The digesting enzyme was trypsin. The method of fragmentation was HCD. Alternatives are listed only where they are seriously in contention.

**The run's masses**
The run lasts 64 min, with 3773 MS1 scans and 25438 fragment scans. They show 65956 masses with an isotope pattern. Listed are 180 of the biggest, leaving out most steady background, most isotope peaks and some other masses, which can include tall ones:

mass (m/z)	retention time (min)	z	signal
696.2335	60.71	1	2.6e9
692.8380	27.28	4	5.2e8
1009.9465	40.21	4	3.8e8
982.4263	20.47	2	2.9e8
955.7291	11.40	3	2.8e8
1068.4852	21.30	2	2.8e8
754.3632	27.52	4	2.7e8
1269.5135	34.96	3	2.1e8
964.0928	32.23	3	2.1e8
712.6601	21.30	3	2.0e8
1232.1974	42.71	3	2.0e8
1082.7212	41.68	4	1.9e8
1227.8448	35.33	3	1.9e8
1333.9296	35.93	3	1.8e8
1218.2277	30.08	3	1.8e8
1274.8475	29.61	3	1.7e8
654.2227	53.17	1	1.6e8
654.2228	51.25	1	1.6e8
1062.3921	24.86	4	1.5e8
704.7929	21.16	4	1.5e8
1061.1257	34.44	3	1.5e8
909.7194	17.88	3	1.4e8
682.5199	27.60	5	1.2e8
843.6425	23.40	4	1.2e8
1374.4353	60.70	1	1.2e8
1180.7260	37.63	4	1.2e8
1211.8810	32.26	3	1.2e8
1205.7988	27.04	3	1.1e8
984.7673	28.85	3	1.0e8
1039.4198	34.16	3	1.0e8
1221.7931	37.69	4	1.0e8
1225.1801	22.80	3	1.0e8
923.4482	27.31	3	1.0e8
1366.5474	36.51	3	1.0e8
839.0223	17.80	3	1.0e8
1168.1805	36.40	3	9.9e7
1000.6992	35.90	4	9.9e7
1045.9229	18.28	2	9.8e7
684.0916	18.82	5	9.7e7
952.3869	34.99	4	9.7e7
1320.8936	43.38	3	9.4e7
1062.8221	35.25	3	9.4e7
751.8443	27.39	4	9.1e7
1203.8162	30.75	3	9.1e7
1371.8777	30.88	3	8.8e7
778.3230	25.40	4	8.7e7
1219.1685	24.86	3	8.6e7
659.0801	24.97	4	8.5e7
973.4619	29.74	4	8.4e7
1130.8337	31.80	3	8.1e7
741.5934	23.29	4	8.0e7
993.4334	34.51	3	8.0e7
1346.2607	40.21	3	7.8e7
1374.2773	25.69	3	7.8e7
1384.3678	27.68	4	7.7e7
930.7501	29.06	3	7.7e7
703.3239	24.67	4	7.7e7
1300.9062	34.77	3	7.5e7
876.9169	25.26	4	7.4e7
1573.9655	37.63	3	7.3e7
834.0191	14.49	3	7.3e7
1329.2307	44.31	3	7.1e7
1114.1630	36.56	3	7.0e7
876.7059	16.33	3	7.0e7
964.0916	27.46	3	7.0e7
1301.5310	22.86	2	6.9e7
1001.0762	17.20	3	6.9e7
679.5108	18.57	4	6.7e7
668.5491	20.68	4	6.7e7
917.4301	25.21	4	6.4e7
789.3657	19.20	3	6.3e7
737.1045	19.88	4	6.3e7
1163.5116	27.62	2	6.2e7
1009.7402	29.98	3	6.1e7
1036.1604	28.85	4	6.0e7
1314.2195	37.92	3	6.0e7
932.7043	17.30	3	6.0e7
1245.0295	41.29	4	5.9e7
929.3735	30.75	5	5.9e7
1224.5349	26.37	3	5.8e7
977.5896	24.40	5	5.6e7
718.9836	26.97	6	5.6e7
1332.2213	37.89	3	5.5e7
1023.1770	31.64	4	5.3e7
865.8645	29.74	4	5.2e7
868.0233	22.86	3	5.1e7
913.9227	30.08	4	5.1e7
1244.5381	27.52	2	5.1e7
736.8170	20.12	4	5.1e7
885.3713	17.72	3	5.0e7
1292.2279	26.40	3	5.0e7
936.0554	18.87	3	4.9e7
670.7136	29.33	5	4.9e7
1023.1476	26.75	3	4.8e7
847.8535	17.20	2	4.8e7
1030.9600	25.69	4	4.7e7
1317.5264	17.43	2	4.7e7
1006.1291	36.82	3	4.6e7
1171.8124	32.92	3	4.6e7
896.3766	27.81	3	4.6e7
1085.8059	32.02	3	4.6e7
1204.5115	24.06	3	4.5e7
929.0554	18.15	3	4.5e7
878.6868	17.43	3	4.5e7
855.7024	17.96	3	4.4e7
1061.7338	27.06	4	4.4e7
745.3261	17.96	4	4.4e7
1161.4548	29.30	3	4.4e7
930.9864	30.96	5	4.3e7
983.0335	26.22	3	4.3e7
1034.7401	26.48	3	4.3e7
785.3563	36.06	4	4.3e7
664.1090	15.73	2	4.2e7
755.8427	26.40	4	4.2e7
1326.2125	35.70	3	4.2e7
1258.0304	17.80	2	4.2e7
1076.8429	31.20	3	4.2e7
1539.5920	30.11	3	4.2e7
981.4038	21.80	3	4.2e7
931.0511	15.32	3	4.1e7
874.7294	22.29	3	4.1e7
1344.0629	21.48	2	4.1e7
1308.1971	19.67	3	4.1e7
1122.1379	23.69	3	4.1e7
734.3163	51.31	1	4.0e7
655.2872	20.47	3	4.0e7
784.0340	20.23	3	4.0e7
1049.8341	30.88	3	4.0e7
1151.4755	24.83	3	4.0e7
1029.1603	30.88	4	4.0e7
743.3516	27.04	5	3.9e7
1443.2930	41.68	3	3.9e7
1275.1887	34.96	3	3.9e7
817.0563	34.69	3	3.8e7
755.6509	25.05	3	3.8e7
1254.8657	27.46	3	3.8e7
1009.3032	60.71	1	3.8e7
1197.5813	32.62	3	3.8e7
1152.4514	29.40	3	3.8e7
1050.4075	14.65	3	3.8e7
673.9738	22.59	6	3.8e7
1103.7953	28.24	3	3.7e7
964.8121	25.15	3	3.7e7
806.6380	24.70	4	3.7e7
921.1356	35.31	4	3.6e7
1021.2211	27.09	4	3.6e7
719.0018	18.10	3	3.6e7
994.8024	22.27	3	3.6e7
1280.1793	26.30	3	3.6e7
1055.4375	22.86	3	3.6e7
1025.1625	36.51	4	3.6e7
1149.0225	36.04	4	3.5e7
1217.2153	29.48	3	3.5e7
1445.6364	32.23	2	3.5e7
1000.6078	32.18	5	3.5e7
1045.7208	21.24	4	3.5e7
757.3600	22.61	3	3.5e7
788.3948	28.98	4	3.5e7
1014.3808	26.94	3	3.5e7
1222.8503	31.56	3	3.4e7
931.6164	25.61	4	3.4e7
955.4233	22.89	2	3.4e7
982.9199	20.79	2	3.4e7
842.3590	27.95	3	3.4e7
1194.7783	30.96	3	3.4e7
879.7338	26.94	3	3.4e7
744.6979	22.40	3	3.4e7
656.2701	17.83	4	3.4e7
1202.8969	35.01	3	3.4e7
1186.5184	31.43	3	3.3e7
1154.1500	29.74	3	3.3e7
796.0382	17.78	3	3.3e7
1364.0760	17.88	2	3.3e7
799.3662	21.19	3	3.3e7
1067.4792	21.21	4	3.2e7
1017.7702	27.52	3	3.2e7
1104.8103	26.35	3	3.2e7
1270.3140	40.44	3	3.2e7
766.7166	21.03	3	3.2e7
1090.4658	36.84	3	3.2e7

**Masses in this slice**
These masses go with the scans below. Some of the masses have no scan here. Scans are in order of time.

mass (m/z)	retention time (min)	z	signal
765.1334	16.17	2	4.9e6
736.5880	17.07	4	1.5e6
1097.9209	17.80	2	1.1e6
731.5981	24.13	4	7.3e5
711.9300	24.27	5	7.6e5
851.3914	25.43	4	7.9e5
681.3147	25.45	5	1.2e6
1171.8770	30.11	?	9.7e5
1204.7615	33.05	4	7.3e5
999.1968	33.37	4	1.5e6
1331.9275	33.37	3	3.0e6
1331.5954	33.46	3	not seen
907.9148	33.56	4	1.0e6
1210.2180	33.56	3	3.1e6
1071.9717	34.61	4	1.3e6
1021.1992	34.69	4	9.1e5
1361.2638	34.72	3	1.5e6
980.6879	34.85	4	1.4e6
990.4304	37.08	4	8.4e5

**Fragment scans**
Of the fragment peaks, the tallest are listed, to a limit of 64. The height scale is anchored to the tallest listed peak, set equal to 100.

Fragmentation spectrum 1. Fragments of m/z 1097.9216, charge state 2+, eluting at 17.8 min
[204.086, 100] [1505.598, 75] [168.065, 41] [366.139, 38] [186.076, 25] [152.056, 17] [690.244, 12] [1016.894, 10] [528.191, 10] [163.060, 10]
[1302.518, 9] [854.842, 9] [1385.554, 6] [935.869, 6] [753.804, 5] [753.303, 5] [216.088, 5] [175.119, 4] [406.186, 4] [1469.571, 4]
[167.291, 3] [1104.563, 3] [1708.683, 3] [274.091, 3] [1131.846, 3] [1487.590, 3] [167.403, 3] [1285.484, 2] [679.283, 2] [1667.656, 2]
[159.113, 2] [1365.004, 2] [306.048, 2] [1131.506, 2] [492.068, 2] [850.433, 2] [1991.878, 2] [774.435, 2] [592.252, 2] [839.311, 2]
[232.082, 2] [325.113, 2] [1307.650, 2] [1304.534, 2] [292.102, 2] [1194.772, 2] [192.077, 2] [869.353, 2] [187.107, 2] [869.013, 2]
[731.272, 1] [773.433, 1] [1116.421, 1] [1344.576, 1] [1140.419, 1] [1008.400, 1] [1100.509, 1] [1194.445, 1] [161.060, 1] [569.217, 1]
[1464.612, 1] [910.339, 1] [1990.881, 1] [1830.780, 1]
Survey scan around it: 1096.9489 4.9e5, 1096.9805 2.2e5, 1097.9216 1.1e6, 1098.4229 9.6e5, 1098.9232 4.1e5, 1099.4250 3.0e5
Fragment ions: 159.113 is a2 | 168.065 is ox HexNAc-2H2O | 175.119 is y1 | 186.076 is ox HexNAc-H2O | 187.107 is b2 | 204.086 is ox HexNAc | 366.139 is ox HexHexNAc | 406.186 is y3 | 528.191 is ox Hex2HexNAc | 592.252 is y5 | 679.283 is y6 | 753.303 is Y1++ | 753.804 is Y1++ iso1 | 839.311 is y7 | 854.842 is Y2++ | 935.869 is Y3++ | 1016.894 is Y4++ | 1116.421 is y9 | 1302.518 is Y0 | 1505.598 is Y1 | 1708.683 is Y2
Peptide call: SVYNC(+57.02)SGEAC(+57.02)R plus an N-glycan near 892 Da; its composition is open
How sure: probable
Other contenders: none found

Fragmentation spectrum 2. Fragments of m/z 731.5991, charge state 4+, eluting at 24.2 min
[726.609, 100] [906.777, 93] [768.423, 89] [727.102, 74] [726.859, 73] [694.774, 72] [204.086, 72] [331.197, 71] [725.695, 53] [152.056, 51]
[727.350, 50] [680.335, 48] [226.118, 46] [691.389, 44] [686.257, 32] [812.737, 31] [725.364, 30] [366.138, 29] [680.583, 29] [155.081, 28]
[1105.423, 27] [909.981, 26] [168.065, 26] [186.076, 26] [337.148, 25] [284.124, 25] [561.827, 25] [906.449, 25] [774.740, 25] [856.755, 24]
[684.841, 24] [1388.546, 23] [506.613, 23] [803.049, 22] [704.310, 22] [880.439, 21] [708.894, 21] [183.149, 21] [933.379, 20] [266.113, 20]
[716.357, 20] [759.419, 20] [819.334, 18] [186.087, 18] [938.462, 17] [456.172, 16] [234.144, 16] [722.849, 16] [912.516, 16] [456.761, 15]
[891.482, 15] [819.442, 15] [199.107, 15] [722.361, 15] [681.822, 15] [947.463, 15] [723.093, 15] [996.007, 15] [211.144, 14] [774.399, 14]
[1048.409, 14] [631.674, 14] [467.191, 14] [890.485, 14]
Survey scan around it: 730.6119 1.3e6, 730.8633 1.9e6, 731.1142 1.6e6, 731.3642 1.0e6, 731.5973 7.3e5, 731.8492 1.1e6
Fragment ions: 234.144 is y2 | 266.113 is int PGE-H2O | 284.124 is int PGE | 331.197 is y3 | 456.172 is int PGEGD | 456.761 is b8++ | 467.191 is y8++ | 561.827 is b10++ | 686.257 is y13-NH3++ | 694.774 is y13++ | 704.310 is y6 | 708.894 is b13-H2O++ | 727.102 is precursor-H2O++++ | 727.350 is precursor-NH3++++ | 759.419 is b14-H2O++ | 768.423 is b14++ | 819.334 is y7 | 909.981 is b17++ | 912.516 is b8 | 933.379 is y8 | 996.007 is b19++ | 1048.409 is y9 | 1105.423 is y10 | 1388.546 is y13
Peptide call: KEQSTKPIPLPQSTPGEGDNDEEDPSK
How sure: probable
Other contenders: none found

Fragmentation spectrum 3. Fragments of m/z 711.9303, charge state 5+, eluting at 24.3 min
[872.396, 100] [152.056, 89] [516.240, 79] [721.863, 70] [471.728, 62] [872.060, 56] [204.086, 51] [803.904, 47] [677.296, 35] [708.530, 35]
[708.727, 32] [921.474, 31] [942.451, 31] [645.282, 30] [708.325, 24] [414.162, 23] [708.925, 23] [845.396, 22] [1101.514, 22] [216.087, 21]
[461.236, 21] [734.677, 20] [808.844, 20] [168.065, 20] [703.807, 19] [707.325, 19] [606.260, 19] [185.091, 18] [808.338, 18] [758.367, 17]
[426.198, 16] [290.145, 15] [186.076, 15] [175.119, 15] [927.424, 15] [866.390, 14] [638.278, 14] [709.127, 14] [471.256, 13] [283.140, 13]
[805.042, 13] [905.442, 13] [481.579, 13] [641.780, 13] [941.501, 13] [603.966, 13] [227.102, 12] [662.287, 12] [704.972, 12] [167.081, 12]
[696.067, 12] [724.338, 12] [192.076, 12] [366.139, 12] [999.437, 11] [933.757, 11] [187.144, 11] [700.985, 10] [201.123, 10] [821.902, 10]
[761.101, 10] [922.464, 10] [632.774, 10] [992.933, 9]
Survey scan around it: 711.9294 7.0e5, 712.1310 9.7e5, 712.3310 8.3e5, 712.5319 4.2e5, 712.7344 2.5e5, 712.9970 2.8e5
Fragment ions: 175.119 is y1 | 283.140 is int APN | 290.145 is y2 | 414.162 is int PNSD | 471.728 is y8++ | 516.240 is y4 | 645.282 is y5 | 708.325 is precursor-H2O^5 | 708.530 is precursor-NH3^5 | 708.727 is precursor-NH3^5 iso1 | 708.925 is precursor-NH3^5 iso2 | 709.127 is precursor-NH3^5 iso3 | 758.367 is y6 | 845.396 is y7 | 872.060 is b25+++ | 872.396 is b25+++ iso1 | 942.451 is y8
Peptide call: STQAWNQHSGVVRPDGHSQGAPNSDPSLEPEDR
How sure: possible
Other contenders: none found

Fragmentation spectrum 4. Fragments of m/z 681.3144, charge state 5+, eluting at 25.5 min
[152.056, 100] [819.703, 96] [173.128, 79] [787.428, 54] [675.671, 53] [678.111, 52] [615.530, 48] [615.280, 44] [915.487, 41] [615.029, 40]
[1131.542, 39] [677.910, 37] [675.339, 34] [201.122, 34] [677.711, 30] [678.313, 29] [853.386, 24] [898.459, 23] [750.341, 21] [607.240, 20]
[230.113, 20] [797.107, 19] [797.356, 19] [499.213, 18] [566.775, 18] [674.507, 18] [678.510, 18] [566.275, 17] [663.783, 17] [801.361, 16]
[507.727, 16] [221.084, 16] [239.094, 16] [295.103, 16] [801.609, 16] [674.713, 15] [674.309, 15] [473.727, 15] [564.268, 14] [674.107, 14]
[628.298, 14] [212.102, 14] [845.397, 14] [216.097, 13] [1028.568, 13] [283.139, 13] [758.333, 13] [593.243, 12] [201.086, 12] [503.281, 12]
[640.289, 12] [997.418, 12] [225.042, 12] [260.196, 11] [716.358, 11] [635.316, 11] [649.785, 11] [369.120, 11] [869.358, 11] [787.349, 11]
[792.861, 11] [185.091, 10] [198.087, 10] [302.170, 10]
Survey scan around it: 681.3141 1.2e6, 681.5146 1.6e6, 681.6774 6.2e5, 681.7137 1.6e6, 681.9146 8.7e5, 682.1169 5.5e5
Fragment ions: 173.128 is a2 | 201.122 is b2 | 283.139 is int PNA | 302.170 is b3 | 566.275 is y10++ | 566.775 is y10++ iso1 | 635.316 is y5 | 677.711 is precursor-H2O^5 | 677.910 is precursor-NH3^5 | 678.111 is precursor-NH3^5 iso1 | 678.313 is precursor-NH3^5 iso2 | 678.510 is precursor-NH3^5 iso3 | 716.358 is b7 | 750.341 is y6 | 787.349 is y21+++ | 819.703 is y22+++ | 845.397 is b8 | 853.386 is y23+++ | 1131.542 is y10
Peptide call: SLTQSQAETPSGDMHQHEGHIPNAVDSC(+57.02)LQK
How sure: probable
Other contenders: none found

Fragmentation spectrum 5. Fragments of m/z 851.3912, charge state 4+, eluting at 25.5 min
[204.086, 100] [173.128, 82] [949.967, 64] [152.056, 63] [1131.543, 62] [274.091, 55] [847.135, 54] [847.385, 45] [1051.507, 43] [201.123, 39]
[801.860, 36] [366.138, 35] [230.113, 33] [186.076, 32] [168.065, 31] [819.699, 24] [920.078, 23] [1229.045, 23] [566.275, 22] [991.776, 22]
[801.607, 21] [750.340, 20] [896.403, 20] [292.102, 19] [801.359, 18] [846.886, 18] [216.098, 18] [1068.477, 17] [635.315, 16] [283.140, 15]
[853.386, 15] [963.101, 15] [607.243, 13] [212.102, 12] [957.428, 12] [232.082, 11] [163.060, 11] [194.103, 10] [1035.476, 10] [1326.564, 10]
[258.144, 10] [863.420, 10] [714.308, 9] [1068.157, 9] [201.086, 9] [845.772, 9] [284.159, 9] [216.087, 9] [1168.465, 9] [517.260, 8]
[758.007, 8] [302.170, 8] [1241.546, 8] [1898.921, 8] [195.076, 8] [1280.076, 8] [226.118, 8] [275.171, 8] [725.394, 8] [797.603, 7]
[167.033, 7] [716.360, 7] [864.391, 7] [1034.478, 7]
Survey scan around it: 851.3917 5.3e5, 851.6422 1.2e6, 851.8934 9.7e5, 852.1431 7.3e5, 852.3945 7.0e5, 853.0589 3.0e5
The same neutral mass as scan 4, at another charge and at about the same time. The peaks in common include scan 4's b3, b7, y5, y6, y10, y10++, y22+++ and y23+++.
Fragment ions: 173.128 is a2 | 201.123 is b2 | 258.144 is y2-NH3 | 275.171 is y2 | 283.140 is int PNA | 284.159 is b3-H2O | 302.170 is b3 | 517.260 is b5 | 566.275 is y10++ | 635.315 is y5 | 716.360 is b7 | 750.340 is y6 | 758.007 is b21+++ | 801.359 is y29++++ | 801.607 is y29++++ iso1 | 801.860 is y29++++ iso2 | 819.699 is y22+++ | 846.886 is precursor-H2O++++ | 847.135 is precursor-NH3++++ | 847.385 is precursor-NH3++++ iso1 | 853.386 is y23+++ | 896.403 is y24+++ | 920.078 is y25+++ | 991.776 is y27+++ | 1034.478 is y9 | 1068.157 is y29+++ | 1131.543 is y10 | 1229.045 is y22++
Peptide call: SLTQSQAETPSGDMHQHEGHIPNAVDSC(+57.02)LQK
How sure: probable
Other contenders: none found

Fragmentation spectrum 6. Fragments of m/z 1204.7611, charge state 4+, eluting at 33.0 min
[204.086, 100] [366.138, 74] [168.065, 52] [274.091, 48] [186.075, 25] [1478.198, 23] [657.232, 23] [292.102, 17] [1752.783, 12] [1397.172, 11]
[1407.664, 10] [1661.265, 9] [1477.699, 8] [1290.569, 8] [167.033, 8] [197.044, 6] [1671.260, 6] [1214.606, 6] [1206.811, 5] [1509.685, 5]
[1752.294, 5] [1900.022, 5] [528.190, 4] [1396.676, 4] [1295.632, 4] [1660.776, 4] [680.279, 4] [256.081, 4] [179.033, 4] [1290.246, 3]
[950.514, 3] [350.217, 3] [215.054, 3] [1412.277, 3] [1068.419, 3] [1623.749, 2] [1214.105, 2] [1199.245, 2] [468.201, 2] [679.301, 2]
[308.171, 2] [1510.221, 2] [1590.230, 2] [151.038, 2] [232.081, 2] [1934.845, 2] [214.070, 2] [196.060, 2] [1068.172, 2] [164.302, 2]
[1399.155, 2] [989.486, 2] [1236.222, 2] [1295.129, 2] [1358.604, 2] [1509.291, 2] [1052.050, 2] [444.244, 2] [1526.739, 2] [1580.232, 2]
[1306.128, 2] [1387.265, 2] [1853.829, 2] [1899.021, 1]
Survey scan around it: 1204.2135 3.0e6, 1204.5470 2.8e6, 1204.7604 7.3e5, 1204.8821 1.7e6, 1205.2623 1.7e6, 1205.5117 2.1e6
Fragment ions: 168.065 is ox HexNAc-2H2O | 186.075 is ox HexNAc-H2O | 204.086 is ox HexNAc | 274.091 is ox NeuAc-H2O | 292.102 is ox NeuAc | 308.171 is b3 | 366.138 is ox HexHexNAc | 468.201 is b4 | 528.190 is ox Hex2HexNAc | 657.232 is ox HexHexNAcNeuAc | 680.279 is b6 | 989.486 is b9 | 1306.128 is Y0++ | 1407.664 is Y1++ | 1590.230 is Y3++ | 1671.260 is Y4++ | 1752.294 is Y5++ | 1752.783 is Y5++ iso1 | 1853.829 is b18
Peptide call: LGHC(+57.02)PDPVLVNGEFSSSGPVN(+2204.77)VSDK
How sure: probable
Other contenders: none found

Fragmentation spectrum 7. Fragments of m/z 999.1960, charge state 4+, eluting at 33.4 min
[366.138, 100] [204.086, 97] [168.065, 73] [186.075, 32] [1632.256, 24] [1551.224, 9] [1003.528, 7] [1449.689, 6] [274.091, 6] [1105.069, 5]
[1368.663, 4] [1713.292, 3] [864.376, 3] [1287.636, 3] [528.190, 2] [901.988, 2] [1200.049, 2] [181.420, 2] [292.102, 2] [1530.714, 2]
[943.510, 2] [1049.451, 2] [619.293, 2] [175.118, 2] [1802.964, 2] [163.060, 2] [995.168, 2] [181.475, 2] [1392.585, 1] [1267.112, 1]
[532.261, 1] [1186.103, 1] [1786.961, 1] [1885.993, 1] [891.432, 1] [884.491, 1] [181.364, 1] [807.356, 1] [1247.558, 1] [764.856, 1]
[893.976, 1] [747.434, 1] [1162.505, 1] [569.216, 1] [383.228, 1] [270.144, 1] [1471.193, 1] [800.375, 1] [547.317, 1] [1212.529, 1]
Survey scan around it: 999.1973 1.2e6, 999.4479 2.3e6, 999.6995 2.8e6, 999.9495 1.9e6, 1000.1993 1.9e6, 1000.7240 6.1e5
Fragment ions: 168.065 is ox HexNAc-2H2O | 175.118 is y1 | 186.075 is ox HexNAc-H2O | 204.086 is ox HexNAc | 270.144 is b3-H2O | 366.138 is ox HexHexNAc | 383.228 is b4-H2O | 528.190 is ox Hex2HexNAc | 547.317 is y5 | 747.434 is y7 | 884.491 is y8 | 901.988 is Y0++ | 1003.528 is Y1++ | 1105.069 is Y2++ | 1186.103 is Y3++ | 1267.112 is Y4++ | 1802.964 is Y0
Peptide call: SVTLQIYNHSLTLSAR carrying about 2191 Da of N-glycan of unsettled composition
How sure: probable
Other contenders: none found

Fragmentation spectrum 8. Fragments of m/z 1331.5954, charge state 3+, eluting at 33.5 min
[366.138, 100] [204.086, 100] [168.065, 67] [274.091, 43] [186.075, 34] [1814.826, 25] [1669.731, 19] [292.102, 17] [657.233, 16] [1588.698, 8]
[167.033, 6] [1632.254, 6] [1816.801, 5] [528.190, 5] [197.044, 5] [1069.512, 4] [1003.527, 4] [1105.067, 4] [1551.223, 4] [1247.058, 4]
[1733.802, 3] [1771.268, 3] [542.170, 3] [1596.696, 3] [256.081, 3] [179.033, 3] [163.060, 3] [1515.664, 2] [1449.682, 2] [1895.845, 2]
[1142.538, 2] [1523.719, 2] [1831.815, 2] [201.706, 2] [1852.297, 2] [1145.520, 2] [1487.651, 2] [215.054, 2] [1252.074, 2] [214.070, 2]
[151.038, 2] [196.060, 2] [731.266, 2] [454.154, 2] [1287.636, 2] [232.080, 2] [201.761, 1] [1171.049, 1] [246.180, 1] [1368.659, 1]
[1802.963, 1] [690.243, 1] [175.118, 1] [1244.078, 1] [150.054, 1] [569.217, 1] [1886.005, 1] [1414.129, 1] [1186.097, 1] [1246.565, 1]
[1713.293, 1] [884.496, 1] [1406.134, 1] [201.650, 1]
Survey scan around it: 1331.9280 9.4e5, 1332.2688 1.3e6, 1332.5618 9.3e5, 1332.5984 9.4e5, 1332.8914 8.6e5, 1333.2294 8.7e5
Fragment ions: none
Peptide call: none found

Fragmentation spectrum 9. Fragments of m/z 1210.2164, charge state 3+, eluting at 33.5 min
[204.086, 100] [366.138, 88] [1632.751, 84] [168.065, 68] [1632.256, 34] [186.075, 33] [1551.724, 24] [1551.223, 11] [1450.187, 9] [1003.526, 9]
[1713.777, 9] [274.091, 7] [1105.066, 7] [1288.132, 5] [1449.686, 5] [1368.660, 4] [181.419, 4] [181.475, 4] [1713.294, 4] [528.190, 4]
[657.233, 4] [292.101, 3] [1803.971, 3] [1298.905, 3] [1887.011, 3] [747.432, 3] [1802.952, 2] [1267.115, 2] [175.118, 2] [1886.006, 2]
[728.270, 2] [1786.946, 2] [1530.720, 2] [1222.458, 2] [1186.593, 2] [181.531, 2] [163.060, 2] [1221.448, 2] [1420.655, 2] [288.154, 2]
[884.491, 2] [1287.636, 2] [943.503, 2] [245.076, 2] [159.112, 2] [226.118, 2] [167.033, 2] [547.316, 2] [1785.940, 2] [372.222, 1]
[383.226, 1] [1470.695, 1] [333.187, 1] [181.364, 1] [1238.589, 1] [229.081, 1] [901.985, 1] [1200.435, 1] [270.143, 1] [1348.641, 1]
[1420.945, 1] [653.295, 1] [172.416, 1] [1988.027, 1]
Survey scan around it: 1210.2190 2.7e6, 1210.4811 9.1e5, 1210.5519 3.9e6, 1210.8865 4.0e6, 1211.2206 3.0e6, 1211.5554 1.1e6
Fragment ions: 159.112 is a2 | 168.065 is ox HexNAc-2H2O | 175.118 is y1 | 186.075 is ox HexNAc-H2O | 204.086 is ox HexNAc | 270.143 is b3-H2O | 288.154 is b3 | 333.187 is y3 | 366.138 is ox HexHexNAc | 383.226 is b4-H2O | 528.190 is ox Hex2HexNAc | 547.316 is y5 | 747.432 is y7 | 884.491 is y8 | 901.985 is Y0++ | 1003.526 is Y1++ | 1105.066 is Y2++ | 1267.115 is Y4++ | 1802.952 is Y0
Peptide call: SVTLQIYNHSLTLSAR with an N-glycan of about 1826 Da, composition not settled
How sure: probable
Other contenders: none found

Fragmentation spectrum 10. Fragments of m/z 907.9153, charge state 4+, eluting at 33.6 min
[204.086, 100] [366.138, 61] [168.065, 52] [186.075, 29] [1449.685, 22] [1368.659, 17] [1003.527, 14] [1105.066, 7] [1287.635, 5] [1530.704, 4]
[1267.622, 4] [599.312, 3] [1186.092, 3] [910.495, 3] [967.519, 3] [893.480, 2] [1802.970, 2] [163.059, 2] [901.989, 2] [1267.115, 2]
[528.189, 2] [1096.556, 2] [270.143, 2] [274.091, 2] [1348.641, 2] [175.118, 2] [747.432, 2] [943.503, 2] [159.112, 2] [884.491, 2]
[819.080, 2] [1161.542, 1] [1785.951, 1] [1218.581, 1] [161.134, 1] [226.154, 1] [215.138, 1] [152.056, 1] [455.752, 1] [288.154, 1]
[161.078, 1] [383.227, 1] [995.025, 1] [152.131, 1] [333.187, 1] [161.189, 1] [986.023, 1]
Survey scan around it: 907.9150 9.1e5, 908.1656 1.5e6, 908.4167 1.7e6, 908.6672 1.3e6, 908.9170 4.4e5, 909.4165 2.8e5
Fragment ions: 159.112 is a2 | 168.065 is ox HexNAc-2H2O | 175.118 is y1 | 186.075 is ox HexNAc-H2O | 204.086 is ox HexNAc | 215.138 is int TL | 270.143 is b3-H2O | 288.154 is b3 | 333.187 is y3 | 366.138 is ox HexHexNAc | 383.227 is b4-H2O | 528.189 is ox Hex2HexNAc | 747.432 is y7 | 884.491 is y8 | 901.989 is Y0++ | 1003.527 is Y1++ | 1105.066 is Y2++ | 1186.092 is Y3++ | 1267.115 is Y4++ | 1267.622 is Y4++ iso1 | 1802.970 is Y0
Peptide call: SVTLQIYN(+1825.66)HSLTLSAR
How sure: probable
Other contenders: none found

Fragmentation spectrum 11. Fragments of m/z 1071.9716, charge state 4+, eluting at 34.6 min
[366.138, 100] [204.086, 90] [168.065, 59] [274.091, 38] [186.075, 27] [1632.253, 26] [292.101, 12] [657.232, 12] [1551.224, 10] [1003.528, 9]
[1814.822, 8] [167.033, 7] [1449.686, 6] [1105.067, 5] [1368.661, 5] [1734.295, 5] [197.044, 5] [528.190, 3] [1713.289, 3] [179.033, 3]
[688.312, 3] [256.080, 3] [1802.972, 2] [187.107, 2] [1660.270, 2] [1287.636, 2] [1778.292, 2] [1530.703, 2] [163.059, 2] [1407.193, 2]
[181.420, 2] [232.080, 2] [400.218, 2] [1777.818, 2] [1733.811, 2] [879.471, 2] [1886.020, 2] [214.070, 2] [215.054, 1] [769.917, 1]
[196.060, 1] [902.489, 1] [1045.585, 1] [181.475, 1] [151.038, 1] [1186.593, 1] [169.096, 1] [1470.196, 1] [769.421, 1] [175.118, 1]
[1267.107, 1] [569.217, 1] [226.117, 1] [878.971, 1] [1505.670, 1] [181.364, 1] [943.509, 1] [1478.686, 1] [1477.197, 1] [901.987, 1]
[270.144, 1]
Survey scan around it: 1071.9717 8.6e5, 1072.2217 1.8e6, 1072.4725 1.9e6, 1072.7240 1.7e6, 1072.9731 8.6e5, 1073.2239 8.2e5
Fragment ions: none
Peptide call: not identified

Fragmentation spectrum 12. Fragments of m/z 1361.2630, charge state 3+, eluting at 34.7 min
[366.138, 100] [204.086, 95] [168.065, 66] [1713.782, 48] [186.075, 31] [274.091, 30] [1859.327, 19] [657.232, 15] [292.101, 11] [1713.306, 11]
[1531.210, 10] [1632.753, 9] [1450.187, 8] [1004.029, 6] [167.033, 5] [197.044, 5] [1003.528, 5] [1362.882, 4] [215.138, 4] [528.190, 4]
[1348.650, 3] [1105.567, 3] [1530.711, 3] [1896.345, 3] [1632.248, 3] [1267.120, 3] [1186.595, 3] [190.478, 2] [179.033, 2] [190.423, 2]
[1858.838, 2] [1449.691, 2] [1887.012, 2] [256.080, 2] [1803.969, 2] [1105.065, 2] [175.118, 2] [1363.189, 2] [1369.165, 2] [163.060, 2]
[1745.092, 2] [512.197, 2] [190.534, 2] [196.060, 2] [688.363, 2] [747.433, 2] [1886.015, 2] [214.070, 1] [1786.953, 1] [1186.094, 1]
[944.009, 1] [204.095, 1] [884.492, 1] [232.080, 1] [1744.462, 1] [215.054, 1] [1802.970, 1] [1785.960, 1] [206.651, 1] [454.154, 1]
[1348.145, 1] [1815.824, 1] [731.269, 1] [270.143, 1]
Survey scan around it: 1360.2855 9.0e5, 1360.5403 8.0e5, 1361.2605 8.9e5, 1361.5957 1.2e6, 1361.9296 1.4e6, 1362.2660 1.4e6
Fragment ions: 168.065 is ox HexNAc-2H2O | 175.118 is y1 | 186.075 is ox HexNAc-H2O | 204.086 is ox HexNAc | 215.138 is int TL | 270.143 is b3-H2O | 274.091 is ox NeuAc-H2O | 292.101 is ox NeuAc | 366.138 is ox HexHexNAc | 528.190 is ox Hex2HexNAc | 657.232 is ox HexHexNAcNeuAc | 747.433 is y7 | 884.492 is y8 | 1003.528 is Y1++ | 1004.029 is Y1++ iso1 | 1105.065 is Y2++ | 1105.567 is Y2++ iso1 | 1186.094 is Y3++ | 1186.595 is Y3++ iso1 | 1267.120 is Y4++ | 1348.145 is Y5++ | 1802.970 is Y0 | 1803.969 is Y0 iso1
Peptide call: SVTLQIYNHSLTLSAR, glycosylated (about 2279 Da of glycan, composition uncertain)
How sure: probable
Other contenders: none found

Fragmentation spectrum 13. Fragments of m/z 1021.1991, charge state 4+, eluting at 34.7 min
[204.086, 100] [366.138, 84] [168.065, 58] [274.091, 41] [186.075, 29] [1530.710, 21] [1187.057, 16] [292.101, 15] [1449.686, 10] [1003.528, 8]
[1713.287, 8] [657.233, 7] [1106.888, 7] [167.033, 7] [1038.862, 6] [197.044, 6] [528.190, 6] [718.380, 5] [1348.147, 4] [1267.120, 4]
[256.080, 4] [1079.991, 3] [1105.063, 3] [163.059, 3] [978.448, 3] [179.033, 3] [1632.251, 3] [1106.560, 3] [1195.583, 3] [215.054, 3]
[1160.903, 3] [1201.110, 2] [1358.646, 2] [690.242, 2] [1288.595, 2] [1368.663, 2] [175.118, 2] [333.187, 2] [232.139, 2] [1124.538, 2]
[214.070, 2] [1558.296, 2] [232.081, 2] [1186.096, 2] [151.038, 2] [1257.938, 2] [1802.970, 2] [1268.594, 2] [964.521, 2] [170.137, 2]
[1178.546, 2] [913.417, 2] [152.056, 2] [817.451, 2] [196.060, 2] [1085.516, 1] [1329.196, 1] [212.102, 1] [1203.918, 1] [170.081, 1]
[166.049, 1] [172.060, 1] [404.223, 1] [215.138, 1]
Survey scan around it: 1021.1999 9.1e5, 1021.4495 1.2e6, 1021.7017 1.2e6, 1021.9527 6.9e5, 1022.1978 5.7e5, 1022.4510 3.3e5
Fragment ions: none
Peptide call: unidentified

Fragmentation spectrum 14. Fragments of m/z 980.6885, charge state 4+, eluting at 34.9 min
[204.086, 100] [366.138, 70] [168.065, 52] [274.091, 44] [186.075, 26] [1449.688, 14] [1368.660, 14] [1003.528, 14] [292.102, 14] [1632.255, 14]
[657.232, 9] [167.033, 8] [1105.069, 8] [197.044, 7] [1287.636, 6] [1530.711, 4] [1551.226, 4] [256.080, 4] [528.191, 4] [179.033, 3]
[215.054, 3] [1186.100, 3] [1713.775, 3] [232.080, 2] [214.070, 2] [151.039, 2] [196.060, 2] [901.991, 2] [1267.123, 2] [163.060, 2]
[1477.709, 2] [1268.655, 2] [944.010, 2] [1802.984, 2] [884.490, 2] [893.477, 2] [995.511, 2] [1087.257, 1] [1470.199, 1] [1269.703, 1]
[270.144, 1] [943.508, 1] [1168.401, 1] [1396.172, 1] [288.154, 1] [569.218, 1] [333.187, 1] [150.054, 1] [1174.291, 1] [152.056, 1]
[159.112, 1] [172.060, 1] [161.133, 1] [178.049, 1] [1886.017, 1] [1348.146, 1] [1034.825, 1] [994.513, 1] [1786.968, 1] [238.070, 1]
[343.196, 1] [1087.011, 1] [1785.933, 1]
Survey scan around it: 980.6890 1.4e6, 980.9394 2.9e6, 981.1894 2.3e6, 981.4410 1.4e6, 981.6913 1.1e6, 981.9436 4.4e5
Fragment ions: 159.112 is a2 | 168.065 is ox HexNAc-2H2O | 186.075 is ox HexNAc-H2O | 204.086 is ox HexNAc | 270.144 is b3-H2O | 274.091 is ox NeuAc-H2O | 288.154 is b3 | 292.102 is ox NeuAc | 333.187 is y3 | 343.196 is int TLQ | 366.138 is ox HexHexNAc | 528.191 is ox Hex2HexNAc | 657.232 is ox HexHexNAcNeuAc | 884.490 is y8 | 901.991 is Y0++ | 1003.528 is Y1++ | 1105.069 is Y2++ | 1186.100 is Y3++ | 1267.123 is Y4++ | 1348.146 is Y5++ | 1802.984 is Y0
Peptide call: SVTLQIYN(+2116.76)HSLTLSAR
How sure: probable
Other contenders: none found

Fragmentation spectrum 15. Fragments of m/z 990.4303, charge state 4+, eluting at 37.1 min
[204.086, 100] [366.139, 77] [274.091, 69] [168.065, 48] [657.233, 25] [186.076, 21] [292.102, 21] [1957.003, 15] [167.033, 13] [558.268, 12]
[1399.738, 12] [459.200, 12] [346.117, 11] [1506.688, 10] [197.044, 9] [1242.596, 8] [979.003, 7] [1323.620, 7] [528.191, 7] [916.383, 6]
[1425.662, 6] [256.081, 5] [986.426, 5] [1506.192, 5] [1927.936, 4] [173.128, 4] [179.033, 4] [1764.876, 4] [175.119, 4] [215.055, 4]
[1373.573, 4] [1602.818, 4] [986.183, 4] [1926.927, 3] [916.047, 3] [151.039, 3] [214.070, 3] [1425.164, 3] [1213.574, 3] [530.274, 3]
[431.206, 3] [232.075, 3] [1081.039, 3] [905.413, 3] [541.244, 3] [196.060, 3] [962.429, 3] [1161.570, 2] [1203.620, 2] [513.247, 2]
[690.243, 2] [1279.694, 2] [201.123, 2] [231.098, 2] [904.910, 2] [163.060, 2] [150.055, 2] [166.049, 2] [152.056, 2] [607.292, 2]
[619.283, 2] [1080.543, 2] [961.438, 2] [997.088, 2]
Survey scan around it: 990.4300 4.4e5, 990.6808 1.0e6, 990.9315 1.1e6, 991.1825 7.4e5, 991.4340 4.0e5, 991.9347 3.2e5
Fragment ions: 173.128 is a2 | 175.119 is y1 | 201.123 is b2 | 619.283 is y4 | 904.910 is y15++ | 905.413 is y15++ iso1 | 916.047 is y23+++ | 916.383 is y23+++ iso1 | 961.438 is y8 | 962.429 is y16++ | 986.183 is precursor-NH3++++ | 986.426 is precursor-NH3++++ iso1 | 1213.574 is b12 | 1373.573 is y23++
Peptide call: TVGNSVNEGLNQPTDDSC(+57.02)FDPYTVSHYAVGDEWER
How sure: possible
Other contenders: none found

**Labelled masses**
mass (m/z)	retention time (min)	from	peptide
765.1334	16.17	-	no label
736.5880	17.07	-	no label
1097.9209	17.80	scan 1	SVYNC(+57.02)SGEAC(+57.02)R, glycosylated (about 892 Da of glycan, composition uncertain)
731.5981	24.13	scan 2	KEQSTKPIPLPQSTPGEGDNDEEDPSK
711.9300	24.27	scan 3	STQAWNQHSGVVRPDGHSQGAPNSDPSLEPEDR (uncertain)
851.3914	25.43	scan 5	SLTQSQAETPSGDMHQHEGHIPNAVDSC(+57.02)LQK
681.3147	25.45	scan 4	SLTQSQAETPSGDMHQHEGHIPNAVDSC(+57.02)LQK
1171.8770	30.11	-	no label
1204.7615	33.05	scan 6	LGHC(+57.02)PDPVLVNGEFSSSGPVN(+2204.77)VSDK
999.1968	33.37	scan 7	SVTLQIYNHSLTLSAR carrying about 2191 Da of N-glycan of unsettled composition
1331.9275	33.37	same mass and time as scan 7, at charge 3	SVTLQIYNHSLTLSAR with an N-glycan of about 2191 Da, composition not settled
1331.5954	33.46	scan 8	no label
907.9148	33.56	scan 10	SVTLQIYN(+1825.66)HSLTLSAR
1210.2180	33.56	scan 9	SVTLQIYNHSLTLSAR plus an N-glycan near 1826 Da; its composition is open
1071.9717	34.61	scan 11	no label
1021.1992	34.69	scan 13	no label
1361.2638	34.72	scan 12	SVTLQIYNHSLTLSAR carrying about 2279 Da of N-glycan of unsettled composition
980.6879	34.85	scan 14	SVTLQIYN(+2116.76)HSLTLSAR
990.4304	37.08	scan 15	TVGNSVNEGLNQPTDDSC(+57.02)FDPYTVSHYAVGDEWER (uncertain)